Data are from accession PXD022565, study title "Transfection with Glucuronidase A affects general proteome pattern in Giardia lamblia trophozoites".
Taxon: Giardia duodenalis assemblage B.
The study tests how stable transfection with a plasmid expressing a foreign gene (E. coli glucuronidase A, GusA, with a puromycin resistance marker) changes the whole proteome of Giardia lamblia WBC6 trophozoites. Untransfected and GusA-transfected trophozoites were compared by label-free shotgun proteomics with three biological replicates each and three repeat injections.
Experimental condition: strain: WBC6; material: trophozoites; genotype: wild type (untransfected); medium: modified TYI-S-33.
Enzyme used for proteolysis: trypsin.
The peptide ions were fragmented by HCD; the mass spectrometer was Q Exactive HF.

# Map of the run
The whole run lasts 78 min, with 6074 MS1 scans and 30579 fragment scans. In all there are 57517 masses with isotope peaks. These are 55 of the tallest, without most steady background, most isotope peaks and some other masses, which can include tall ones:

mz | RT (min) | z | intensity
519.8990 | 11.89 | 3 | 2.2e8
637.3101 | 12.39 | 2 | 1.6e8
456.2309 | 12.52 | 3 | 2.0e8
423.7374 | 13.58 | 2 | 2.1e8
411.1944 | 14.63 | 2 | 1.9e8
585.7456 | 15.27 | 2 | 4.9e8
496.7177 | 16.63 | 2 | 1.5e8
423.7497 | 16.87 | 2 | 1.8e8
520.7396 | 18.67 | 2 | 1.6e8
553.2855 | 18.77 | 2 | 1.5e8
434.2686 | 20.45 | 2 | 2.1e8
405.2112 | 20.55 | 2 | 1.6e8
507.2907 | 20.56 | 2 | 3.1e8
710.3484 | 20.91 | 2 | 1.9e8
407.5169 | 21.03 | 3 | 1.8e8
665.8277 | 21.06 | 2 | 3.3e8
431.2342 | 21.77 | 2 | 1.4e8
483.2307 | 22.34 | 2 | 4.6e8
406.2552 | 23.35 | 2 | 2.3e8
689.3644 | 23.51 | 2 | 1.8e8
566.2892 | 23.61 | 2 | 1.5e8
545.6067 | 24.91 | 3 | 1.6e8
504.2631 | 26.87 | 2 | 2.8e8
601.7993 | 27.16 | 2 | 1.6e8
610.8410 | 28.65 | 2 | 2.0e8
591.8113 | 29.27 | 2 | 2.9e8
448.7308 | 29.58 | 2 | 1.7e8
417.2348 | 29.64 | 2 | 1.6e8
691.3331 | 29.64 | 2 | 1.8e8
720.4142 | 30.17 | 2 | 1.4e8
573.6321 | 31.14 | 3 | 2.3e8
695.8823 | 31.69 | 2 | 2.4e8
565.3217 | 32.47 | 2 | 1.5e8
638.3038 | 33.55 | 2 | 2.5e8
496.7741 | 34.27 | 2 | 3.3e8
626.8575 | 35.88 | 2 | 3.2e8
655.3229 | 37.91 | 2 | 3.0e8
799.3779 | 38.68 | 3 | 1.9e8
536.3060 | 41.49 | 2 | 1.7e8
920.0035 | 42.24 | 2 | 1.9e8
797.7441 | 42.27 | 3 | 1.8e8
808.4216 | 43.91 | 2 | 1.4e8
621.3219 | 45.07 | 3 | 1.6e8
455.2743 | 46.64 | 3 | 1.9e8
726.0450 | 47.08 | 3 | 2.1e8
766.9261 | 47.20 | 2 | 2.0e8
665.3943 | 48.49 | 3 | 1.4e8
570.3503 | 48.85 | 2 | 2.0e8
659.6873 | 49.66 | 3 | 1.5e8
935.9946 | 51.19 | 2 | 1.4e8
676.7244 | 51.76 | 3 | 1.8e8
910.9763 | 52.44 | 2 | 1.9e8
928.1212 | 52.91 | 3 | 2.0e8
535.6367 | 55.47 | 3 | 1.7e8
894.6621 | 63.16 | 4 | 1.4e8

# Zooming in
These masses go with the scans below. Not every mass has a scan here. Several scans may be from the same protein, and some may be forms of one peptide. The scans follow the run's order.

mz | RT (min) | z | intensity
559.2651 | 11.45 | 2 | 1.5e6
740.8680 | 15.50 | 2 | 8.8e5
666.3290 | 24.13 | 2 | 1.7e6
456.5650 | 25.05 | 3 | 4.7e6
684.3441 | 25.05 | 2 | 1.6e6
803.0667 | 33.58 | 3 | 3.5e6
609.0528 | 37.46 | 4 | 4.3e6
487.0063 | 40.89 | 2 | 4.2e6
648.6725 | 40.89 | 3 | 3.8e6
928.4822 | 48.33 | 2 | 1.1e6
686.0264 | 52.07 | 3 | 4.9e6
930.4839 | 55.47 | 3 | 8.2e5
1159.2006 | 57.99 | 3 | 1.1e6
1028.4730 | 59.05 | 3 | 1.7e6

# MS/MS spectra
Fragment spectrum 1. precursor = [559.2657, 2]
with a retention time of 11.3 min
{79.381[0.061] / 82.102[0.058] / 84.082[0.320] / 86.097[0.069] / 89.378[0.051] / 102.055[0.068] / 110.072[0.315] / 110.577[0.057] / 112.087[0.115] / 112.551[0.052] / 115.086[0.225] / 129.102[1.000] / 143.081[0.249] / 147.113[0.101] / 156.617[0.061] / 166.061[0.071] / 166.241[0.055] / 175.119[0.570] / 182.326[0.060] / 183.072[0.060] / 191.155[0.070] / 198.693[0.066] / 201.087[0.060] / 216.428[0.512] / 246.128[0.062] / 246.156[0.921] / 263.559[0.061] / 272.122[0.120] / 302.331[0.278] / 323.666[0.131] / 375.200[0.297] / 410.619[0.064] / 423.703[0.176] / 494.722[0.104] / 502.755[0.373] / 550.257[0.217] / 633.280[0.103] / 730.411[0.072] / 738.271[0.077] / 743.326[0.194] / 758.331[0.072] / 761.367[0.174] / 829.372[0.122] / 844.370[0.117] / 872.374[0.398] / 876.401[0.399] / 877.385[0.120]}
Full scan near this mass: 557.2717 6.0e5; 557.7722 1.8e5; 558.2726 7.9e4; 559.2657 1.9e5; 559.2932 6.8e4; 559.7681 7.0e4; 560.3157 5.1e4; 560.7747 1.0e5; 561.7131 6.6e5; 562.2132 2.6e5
Rank 1: AAEAERDEAR
Confidence: 99%
Protein: Axoneme-associated protein GASP-180 (QR46_0295, A0A132P0A2)
Peak labels:
m/z 102.055: immonium E
m/z 112.087: immonium R-NH3
m/z 115.086: a2
m/z 143.081: b2
m/z 175.119: y1
m/z 201.087: internal AE
m/z 246.156: y2
m/z 272.122: b3
m/z 323.666: y5²⁺
m/z 375.200: y3
m/z 423.703: y7²⁺
m/z 550.257: prec-H2O²⁺
m/z 743.326: b7
m/z 758.331: y6-NH3
m/z 829.372: y7-NH3
m/z 872.374: b8

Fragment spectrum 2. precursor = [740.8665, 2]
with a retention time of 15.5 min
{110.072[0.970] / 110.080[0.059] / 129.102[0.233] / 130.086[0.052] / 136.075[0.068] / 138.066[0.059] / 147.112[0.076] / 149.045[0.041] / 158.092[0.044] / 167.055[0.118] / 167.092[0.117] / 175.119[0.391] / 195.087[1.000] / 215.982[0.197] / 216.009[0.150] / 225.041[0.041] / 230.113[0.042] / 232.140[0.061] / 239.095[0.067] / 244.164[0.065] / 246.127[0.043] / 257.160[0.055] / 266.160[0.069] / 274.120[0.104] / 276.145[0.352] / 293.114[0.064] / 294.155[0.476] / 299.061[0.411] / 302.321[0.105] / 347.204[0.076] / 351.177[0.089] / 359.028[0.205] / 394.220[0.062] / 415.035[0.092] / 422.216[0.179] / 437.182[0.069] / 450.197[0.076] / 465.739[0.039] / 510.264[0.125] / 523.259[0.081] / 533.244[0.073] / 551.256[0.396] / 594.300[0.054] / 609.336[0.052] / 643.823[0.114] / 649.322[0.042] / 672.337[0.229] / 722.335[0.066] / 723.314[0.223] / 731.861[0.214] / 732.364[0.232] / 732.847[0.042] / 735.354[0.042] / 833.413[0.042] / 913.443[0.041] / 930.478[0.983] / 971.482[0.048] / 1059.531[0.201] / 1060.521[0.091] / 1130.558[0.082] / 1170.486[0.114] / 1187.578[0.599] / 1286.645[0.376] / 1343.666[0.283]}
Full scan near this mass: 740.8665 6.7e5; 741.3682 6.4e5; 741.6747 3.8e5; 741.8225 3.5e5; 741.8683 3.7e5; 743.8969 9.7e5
Rank 1: HGVGAEPSHVYTAR
Confidence: 99%
Peak labels:
m/z 110.072: immonium H
m/z 136.075: immonium Y
m/z 158.092: y1-NH3
m/z 167.092: a2
m/z 175.119: y1
m/z 195.087: b2
m/z 266.160: a3
m/z 276.145: b3-H2O
m/z 294.155: b3
m/z 347.204: y3
m/z 351.177: b4
m/z 394.220: a5
m/z 422.216: b5
m/z 465.739: y8²⁺
m/z 510.264: y4
m/z 523.259: a6
m/z 533.244: b6-H2O
m/z 551.256: b6
m/z 594.300: y11²⁺
m/z 609.336: y5
m/z 643.823: y12²⁺
m/z 672.337: y13²⁺
m/z 731.861: prec-H2O²⁺
m/z 732.364: prec-H2O²⁺+i
m/z 913.443: y8-NH3
m/z 930.478: y8
m/z 1059.531: y9
m/z 1130.558: y10
m/z 1187.578: y11
m/z 1286.645: y12
m/z 1343.666: y13

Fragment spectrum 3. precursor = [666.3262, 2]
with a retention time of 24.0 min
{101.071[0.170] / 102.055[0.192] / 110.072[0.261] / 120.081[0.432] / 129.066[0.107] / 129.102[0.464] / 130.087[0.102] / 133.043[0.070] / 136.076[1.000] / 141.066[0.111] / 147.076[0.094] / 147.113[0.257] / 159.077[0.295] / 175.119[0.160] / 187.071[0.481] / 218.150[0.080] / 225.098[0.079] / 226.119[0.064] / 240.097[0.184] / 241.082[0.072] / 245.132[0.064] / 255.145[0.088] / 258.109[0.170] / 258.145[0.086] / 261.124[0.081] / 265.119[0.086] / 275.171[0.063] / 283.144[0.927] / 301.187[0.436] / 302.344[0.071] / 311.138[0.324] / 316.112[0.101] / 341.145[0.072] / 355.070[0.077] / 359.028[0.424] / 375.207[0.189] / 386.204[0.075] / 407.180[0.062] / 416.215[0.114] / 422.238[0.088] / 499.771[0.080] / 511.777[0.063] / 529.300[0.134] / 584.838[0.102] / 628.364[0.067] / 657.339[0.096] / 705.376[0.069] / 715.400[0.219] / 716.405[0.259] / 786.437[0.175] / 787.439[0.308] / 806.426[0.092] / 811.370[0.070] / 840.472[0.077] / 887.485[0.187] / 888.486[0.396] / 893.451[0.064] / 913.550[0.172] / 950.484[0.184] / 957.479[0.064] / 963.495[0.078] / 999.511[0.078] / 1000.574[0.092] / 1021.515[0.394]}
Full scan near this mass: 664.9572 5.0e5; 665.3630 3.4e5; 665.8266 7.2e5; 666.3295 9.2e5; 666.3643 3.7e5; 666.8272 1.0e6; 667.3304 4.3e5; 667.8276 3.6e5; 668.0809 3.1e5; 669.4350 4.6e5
Rank 1: YFAGSTSTLEQK
Confidence: 99%
Peak labels:
m/z 101.071: immonium Q
m/z 102.055: immonium E
m/z 120.081: immonium F
m/z 129.102: y1-H2O
m/z 130.087: y1-NH3
m/z 136.076: immonium Y
m/z 147.113: y1
m/z 258.145: y2-NH3
m/z 275.171: y2
m/z 283.144: a2
m/z 311.138: b2
m/z 386.204: y3-H2O
m/z 705.376: y6
m/z 806.426: y7
m/z 893.451: y8
m/z 950.484: y9
m/z 1021.515: y10
Another precursor seems to contribute: GEEQTASVIDGPK, charge 2, m/z 665.83; its peaks: b2 187.071, y3 301.187, b3 316.112, y4 416.215, y5 529.300, y6 628.364, y7 715.400, y8 786.437, y9 887.485

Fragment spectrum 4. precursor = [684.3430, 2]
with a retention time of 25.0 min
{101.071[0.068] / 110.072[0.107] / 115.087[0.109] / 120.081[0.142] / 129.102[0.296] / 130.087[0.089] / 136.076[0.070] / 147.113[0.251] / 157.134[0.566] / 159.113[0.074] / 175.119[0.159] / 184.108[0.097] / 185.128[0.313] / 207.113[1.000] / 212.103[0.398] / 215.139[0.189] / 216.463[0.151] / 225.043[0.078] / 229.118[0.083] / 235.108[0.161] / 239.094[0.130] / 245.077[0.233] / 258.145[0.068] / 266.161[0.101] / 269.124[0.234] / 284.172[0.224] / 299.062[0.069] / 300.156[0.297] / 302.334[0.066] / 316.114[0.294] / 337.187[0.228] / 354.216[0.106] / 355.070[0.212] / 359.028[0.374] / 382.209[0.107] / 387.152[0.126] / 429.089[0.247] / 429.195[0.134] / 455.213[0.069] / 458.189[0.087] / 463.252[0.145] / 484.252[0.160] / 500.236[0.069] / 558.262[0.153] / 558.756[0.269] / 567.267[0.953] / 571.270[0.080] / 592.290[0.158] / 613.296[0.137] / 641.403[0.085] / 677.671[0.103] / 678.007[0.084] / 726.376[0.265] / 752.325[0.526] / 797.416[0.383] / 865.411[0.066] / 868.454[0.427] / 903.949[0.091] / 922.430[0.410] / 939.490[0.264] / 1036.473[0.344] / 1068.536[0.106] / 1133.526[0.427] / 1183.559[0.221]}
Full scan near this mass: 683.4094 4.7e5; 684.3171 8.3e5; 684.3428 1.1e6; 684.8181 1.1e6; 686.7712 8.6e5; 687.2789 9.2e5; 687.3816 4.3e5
Rank 1: ALDEAAALEAEHK
Confidence: 99%
Protein: Axoneme-associated protein GASP-180 (QR46_0295, A0A132P0A2)
Peak labels:
m/z 110.072: immonium H
m/z 129.102: y1-H2O
m/z 130.087: y1-NH3
m/z 147.113: y1
m/z 157.134: a2
m/z 185.128: b2
m/z 266.161: y2-H2O
m/z 284.172: y2
m/z 300.156: b3
m/z 316.114: internal DEA
m/z 387.152: internal DEAA
m/z 429.195: b4
m/z 484.252: y4
m/z 500.236: b5
m/z 571.270: b6
m/z 613.296: y5
m/z 726.376: y6
m/z 797.416: y7
m/z 868.454: y8
m/z 939.490: y9
m/z 1068.536: y10
m/z 1183.559: y11
Another precursor seems to contribute: SFPNGIC(cam)ESTQK, charge 2, m/z 684.31; its peaks: b2 235.108, y4 463.252, y5 592.290, y6 752.325, y7 865.411, y8 922.430, y9 1036.473, y10 1133.526

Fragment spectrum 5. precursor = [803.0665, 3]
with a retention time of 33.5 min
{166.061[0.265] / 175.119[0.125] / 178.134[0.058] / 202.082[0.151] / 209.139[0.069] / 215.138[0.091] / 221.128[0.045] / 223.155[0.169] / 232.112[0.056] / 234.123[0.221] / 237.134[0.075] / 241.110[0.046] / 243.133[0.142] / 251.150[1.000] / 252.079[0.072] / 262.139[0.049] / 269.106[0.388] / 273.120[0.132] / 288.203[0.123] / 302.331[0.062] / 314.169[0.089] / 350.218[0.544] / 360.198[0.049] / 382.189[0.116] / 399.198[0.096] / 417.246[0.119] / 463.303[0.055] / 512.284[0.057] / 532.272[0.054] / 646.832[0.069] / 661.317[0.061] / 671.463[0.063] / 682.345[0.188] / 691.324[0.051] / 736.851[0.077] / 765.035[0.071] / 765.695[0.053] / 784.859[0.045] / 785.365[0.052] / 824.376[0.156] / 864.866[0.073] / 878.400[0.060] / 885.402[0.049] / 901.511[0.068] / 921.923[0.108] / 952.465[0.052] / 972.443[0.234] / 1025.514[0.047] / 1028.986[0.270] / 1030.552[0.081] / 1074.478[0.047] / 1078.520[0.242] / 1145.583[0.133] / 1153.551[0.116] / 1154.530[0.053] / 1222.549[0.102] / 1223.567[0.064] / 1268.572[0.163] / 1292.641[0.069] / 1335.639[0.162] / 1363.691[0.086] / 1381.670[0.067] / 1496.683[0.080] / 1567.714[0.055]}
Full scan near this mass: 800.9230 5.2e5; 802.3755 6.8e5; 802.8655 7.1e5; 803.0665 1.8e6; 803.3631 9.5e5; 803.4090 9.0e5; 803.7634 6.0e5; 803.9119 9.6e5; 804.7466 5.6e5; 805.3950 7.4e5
Rank 1: LHVITSSTADIDSNKYEDELR as its M+1 isotope
Confidence: 99%
Peak labels:
m/z 175.119: y1
m/z 202.082: internal SN
m/z 209.139: internal HV-CO
m/z 215.138: internal IT
m/z 223.155: a2
m/z 237.134: internal HV
m/z 243.133: internal EL
m/z 251.150: b2
m/z 288.203: y2
m/z 350.218: b3
m/z 417.246: y3
m/z 463.303: b4
m/z 532.272: y4
m/z 661.317: y5
m/z 765.035: y20³⁺
m/z 824.376: y6
m/z 878.400: y15²⁺
m/z 921.923: y16²⁺
m/z 952.465: y7
m/z 972.443: y17²⁺
m/z 1025.514: b10
m/z 1028.986: y18²⁺
m/z 1078.520: y19²⁺
m/z 1153.551: y9
m/z 1268.572: y10
m/z 1381.670: y11
m/z 1496.683: y12
m/z 1567.714: y13

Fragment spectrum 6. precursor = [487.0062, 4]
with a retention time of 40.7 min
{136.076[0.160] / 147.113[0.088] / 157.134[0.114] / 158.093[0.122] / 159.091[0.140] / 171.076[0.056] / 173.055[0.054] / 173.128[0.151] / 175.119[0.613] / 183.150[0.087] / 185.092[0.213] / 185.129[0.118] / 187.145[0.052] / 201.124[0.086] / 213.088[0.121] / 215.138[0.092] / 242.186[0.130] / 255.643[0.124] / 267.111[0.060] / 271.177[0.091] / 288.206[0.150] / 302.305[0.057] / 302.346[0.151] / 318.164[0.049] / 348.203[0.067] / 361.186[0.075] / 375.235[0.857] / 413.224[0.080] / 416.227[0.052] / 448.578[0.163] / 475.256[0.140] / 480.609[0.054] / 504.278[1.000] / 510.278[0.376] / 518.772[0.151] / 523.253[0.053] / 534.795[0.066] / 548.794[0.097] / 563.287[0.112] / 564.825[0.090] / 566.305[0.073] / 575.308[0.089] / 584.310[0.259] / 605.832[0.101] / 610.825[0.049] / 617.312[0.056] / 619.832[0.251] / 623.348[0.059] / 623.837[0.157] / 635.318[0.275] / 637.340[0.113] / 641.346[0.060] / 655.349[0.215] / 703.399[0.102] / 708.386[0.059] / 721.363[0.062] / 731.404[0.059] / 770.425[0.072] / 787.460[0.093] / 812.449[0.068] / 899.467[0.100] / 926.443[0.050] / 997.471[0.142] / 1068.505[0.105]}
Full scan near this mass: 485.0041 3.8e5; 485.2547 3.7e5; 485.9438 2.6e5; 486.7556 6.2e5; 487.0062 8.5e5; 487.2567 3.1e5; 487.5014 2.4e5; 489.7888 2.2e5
Rank 1: LKDGSTPLHFAAAMESLR as its M+1 isotope
Confidence: 99%
Peak labels:
m/z 158.093: y1-NH3
m/z 173.055: internal DG
m/z 173.128: internal SL-CO
m/z 175.119: y1
m/z 201.124: internal SL
m/z 242.186: b2
m/z 271.177: y2-NH3
m/z 288.206: y2
m/z 318.164: y5²⁺
m/z 348.203: internal PLH
m/z 361.186: internal FAAA
m/z 375.235: y3
m/z 475.256: b9²⁺
m/z 504.278: y4
m/z 548.794: b10²⁺
m/z 566.305: internal PLHFA
m/z 575.308: b11-H2O²⁺
m/z 584.310: b11²⁺
m/z 610.825: b12-H2O²⁺
m/z 617.312: y5-H2O
m/z 619.832: b12²⁺
m/z 635.318: y5
m/z 655.349: b13²⁺
m/z 812.449: b8

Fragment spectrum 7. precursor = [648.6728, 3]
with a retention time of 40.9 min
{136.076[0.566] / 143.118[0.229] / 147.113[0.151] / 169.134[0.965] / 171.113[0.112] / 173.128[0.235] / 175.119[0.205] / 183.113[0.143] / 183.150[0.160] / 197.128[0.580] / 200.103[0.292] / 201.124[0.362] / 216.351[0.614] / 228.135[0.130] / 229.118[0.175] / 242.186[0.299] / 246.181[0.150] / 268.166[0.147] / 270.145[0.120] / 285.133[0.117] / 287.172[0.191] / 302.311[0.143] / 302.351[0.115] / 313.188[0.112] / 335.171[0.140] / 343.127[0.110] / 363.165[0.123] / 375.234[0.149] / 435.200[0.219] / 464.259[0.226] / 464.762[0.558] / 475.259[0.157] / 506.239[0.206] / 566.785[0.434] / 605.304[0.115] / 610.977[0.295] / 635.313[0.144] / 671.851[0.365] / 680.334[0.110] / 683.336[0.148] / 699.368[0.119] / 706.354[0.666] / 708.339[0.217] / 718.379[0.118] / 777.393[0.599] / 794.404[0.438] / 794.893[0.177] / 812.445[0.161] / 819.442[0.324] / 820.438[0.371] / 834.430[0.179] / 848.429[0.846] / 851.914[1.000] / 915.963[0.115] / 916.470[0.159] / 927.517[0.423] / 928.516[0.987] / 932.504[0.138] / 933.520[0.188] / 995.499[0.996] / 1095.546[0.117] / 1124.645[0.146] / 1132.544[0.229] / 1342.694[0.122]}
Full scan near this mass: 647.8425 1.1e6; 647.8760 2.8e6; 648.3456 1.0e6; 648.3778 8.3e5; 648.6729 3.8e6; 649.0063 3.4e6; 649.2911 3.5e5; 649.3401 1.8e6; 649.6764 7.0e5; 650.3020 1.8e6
Rank 1: LKDGSTPLHFAAAMESLR
Confidence: 99%
Peak labels:
m/z 175.119: y1
m/z 242.186: b2
m/z 375.234: y3
m/z 475.259: b9²⁺
m/z 566.785: y10²⁺
m/z 610.977: y17³⁺
m/z 635.313: y5
m/z 671.851: y12²⁺
m/z 699.368: b7
m/z 706.354: y6
m/z 777.393: y7
m/z 794.404: y15²⁺
m/z 812.445: b8
m/z 848.429: y8
m/z 851.914: y16²⁺
m/z 915.963: y17²⁺
m/z 916.470: y17²⁺+i
m/z 995.499: y9
m/z 1342.694: y12
Another precursor seems to contribute: GAAYLLSLAC(cam)QK, charge 2, m/z 647.84; its peaks: y1 147.113, b3 200.103, b4 363.165, y3 435.200, y4 506.239, y7 819.442

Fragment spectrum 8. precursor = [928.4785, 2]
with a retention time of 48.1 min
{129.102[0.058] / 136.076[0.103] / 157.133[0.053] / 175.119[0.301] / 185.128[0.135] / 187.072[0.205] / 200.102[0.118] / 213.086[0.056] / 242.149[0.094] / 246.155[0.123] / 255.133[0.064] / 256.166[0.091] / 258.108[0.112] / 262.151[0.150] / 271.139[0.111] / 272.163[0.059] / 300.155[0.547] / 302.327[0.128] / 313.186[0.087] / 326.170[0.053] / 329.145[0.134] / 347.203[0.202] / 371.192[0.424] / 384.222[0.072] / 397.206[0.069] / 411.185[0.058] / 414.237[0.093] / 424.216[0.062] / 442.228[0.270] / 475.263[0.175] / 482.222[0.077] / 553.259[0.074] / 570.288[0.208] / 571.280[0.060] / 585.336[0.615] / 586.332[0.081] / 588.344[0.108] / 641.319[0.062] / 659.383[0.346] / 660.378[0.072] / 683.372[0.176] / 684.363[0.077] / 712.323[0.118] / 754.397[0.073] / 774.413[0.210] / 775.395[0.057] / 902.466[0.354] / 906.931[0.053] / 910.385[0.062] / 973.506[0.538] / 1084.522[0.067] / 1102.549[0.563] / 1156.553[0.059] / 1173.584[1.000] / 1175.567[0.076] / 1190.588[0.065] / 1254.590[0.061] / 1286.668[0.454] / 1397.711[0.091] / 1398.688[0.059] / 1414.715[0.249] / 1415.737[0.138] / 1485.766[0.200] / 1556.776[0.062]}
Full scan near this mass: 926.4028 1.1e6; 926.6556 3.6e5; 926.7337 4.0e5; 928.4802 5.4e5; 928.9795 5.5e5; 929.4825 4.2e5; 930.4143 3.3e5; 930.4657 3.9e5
Rank 1: DALAAQLAEAQDALQTAR
Confidence: 99%
Protein: Axoneme-associated protein GASP-180 (QR46_0295, A0A132P0A2)
Peak labels:
m/z 157.133: internal AL-CO
m/z 175.119: y1
m/z 185.128: internal AL
m/z 187.072: b2
m/z 200.102: internal AQ
m/z 242.149: internal QL
m/z 246.155: y2
m/z 256.166: internal ALA
m/z 271.139: internal AAQ
m/z 272.163: a3
m/z 300.155: b3
m/z 313.186: internal AQL
m/z 329.145: internal EAQ
m/z 347.203: y3
m/z 371.192: b4
m/z 384.222: internal LAAQ
m/z 414.237: a5
m/z 424.216: b5-H2O
m/z 442.228: b5
m/z 475.263: y4
m/z 553.259: b6-NH3
m/z 570.288: b6
m/z 588.344: y5
m/z 659.383: y6
m/z 683.372: b7
m/z 774.413: y7
m/z 902.466: y8
m/z 973.506: y9
m/z 1102.549: y10
m/z 1156.553: y11-NH3
m/z 1173.584: y11
m/z 1286.668: y12
m/z 1397.711: y13-NH3
m/z 1414.715: y13
m/z 1485.766: y14

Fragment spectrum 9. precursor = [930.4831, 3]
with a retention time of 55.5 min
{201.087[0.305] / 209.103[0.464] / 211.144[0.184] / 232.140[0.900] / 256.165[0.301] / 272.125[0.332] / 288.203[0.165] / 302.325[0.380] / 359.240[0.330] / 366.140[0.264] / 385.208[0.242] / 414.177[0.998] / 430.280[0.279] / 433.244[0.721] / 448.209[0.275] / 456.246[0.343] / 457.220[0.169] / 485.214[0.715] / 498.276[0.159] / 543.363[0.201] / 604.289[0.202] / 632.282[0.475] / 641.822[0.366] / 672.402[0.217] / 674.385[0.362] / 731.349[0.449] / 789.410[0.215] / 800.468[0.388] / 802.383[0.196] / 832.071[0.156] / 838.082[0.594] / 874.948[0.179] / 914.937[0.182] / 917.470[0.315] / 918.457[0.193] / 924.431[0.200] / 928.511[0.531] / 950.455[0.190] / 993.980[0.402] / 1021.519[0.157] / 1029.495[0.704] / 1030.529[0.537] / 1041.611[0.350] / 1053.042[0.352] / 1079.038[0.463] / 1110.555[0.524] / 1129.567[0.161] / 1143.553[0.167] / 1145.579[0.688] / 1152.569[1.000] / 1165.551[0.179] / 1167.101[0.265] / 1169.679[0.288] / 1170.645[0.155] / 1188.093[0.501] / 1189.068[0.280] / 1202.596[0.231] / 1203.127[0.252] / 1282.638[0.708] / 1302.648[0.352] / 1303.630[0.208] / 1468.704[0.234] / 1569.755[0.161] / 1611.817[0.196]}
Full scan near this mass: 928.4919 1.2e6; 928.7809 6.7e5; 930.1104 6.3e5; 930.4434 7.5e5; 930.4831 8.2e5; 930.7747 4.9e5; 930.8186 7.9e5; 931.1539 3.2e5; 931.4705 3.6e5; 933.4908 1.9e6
Rank 1: ALAEAIDGIADHGDAAQQLQQELAALR as its M+1 isotope
Confidence: 80%
Lower-ranked matches: ALAEAIDGLADHGDAAQQLQQELAALR as its M+1 isotope, 15%
I/L variants: identical fragment masses.
Protein: Axoneme-associated protein GASP-180 (QR46_0295, A0A132P0A2)
Peak labels (first sequence):
m/z 256.165: b3
m/z 272.125: internal AEA
m/z 288.203: y2
m/z 359.240: y3
m/z 385.208: b4
m/z 430.280: y4
m/z 456.246: b5
m/z 543.363: y5
m/z 672.402: y6
m/z 800.468: y7
m/z 874.948: y16²⁺
m/z 928.511: y8
m/z 1041.611: y9
m/z 1053.042: y20²⁺
m/z 1110.555: y21²⁺
m/z 1167.101: y22²⁺
m/z 1169.679: y10
m/z 1202.596: y23²⁺
m/z 1302.648: y25²⁺
m/z 1611.817: y15

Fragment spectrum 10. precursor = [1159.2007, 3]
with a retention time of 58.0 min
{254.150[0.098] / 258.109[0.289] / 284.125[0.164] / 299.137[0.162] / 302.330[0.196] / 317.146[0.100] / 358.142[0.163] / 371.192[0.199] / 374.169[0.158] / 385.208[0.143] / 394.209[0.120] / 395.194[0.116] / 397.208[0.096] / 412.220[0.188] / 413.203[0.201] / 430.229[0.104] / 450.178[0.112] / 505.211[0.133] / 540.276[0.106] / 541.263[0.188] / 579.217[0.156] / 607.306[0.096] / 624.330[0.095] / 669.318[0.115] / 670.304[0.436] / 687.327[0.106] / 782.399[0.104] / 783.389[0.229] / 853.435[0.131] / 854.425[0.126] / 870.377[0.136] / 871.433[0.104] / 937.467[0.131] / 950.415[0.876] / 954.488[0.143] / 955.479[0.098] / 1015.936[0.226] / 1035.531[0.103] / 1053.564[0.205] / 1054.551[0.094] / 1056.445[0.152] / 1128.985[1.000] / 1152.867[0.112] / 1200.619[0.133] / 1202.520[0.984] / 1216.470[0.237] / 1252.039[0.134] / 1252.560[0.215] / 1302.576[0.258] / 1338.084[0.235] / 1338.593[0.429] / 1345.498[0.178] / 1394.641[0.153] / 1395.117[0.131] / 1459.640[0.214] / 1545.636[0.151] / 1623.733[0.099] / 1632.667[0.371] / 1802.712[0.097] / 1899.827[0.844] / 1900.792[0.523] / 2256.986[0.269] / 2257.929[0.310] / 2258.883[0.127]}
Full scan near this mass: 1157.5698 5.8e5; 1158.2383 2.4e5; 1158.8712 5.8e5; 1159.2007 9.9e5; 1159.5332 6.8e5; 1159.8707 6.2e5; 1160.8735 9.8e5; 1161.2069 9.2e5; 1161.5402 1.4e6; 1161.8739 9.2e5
Rank 1: QTSIQELATVFPEMPGLSSLEC(cam)GEYKEC(cam)DR as its M+1 isotope
Confidence: 99%
Peak labels:
m/z 258.109: internal QE
m/z 299.137: b3-H2O
m/z 317.146: b3
m/z 358.142: internal PEM
m/z 371.192: internal IQE
m/z 374.169: internal FPE
m/z 412.220: b4-H2O
m/z 413.203: b4-NH3
m/z 430.229: b4
m/z 450.178: y3
m/z 505.211: internal FPEM
m/z 540.276: b5-H2O
m/z 541.263: b5-NH3
m/z 579.217: y4
m/z 669.318: b6-H2O
m/z 670.304: b6-NH3
m/z 687.327: b6
m/z 782.399: b7-H2O
m/z 783.389: b7-NH3
m/z 853.435: b8-H2O
m/z 854.425: b8-NH3
m/z 870.377: y6
m/z 950.415: y16²⁺
m/z 954.488: b9-H2O
m/z 955.479: b9-NH3
m/z 1015.936: y17²⁺
m/z 1053.564: b10-H2O
m/z 1054.551: b10-NH3
m/z 1056.445: y8
m/z 1128.985: y19²⁺
m/z 1152.867: prec-H2O³⁺
m/z 1200.619: b11-H2O
m/z 1202.520: y20²⁺
m/z 1216.470: y9
m/z 1252.039: y21²⁺
m/z 1302.576: y22²⁺
m/z 1338.084: y23²⁺
m/z 1338.593: y23²⁺+i
m/z 1394.641: y24²⁺
m/z 1545.636: y12
m/z 1632.667: y13
m/z 1899.827: y16

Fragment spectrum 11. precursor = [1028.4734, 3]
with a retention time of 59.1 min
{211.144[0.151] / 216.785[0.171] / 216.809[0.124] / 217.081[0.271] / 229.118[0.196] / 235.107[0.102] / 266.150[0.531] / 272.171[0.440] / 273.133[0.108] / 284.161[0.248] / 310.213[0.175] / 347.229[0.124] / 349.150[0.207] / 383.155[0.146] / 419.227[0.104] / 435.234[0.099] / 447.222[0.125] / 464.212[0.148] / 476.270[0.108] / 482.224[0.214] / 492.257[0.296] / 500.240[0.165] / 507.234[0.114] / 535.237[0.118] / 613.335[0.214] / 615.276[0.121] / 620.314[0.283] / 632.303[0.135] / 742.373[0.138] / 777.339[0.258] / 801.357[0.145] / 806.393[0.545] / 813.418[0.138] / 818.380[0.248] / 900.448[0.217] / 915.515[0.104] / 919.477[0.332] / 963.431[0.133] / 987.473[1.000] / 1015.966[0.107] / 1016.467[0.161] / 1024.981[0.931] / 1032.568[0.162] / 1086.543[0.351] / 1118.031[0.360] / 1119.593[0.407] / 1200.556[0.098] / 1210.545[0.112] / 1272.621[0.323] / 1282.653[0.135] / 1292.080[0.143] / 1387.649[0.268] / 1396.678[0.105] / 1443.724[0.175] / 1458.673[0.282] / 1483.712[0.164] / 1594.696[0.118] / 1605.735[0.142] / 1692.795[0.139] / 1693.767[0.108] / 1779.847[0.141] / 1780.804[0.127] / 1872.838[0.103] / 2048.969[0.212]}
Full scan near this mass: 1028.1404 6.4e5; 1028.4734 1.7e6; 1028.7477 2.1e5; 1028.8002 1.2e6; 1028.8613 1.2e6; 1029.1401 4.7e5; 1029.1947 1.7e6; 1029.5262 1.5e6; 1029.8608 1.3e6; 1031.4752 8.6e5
Rank 1: SEPSVYANWPTASSFADWVSSAEHESLK as its M+1 isotope
Confidence: 99%
Peak labels:
m/z 217.081: b2
m/z 235.107: internal YA
m/z 266.150: internal PSV-H2O
m/z 284.161: internal PSV
m/z 347.229: y3
m/z 349.150: internal YAN
m/z 383.155: b4-H2O
m/z 447.222: internal PSVY
m/z 476.270: y4
m/z 482.224: b5-H2O
m/z 500.240: b5
m/z 613.335: y5
m/z 632.303: internal PSVYAN
m/z 742.373: y6
m/z 813.418: y7
m/z 900.448: y8
m/z 987.473: y9
m/z 1015.966: y19-H2O²⁺
m/z 1016.467: b9-H2O
m/z 1024.981: y19²⁺
m/z 1086.543: y10
m/z 1118.031: y20²⁺
m/z 1210.545: y22²⁺
m/z 1272.621: y11
m/z 1292.080: y23²⁺
m/z 1387.649: y12
m/z 1458.673: y13
m/z 1605.735: y14
m/z 1692.795: y15
m/z 1779.847: y16
m/z 2048.969: y19

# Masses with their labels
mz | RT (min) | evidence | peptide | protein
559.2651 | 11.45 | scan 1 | AAEAERDEAR | Axoneme-associated protein GASP-180 (A0A132P0A2)
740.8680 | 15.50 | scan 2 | HGVGAEPSHVYTAR | -
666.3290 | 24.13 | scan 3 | YFAGSTSTLEQK | -
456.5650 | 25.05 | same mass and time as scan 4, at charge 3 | ALDEAAALEAEHK | Axoneme-associated protein GASP-180 (A0A132P0A2)
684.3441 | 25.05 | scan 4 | ALDEAAALEAEHK | Axoneme-associated protein GASP-180 (A0A132P0A2)
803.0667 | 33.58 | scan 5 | LHVITSSTADIDSNKYEDELR as its M+1 isotope | -
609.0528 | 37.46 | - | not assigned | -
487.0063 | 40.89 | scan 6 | LKDGSTPLHFAAAMESLR as its M+1 isotope | -
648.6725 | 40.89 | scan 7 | LKDGSTPLHFAAAMESLR | -
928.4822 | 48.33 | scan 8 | DALAAQLAEAQDALQTAR | Axoneme-associated protein GASP-180 (A0A132P0A2)
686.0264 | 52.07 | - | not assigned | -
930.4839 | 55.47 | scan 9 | ALAEAIDGIADHGDAAQQLQQELAALR as its M+1 isotope (I or L uncertain) | Axoneme-associated protein GASP-180 (A0A132P0A2)
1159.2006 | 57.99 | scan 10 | QTSIQELATVFPEMPGLSSLEC(cam)GEYKEC(cam)DR as its M+1 isotope | -
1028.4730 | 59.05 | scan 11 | SEPSVYANWPTASSFADWVSSAEHESLK as its M+1 isotope | -

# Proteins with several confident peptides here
- Scans 1, 4, 8 and 9: 4 peptides of Axoneme-associated protein GASP-180 (QR46_0295, A0A132P0A2). These scans cover residues 1582-1608, 1732-1741, 1747-1759 and 1766-1783 of its 2119 residues.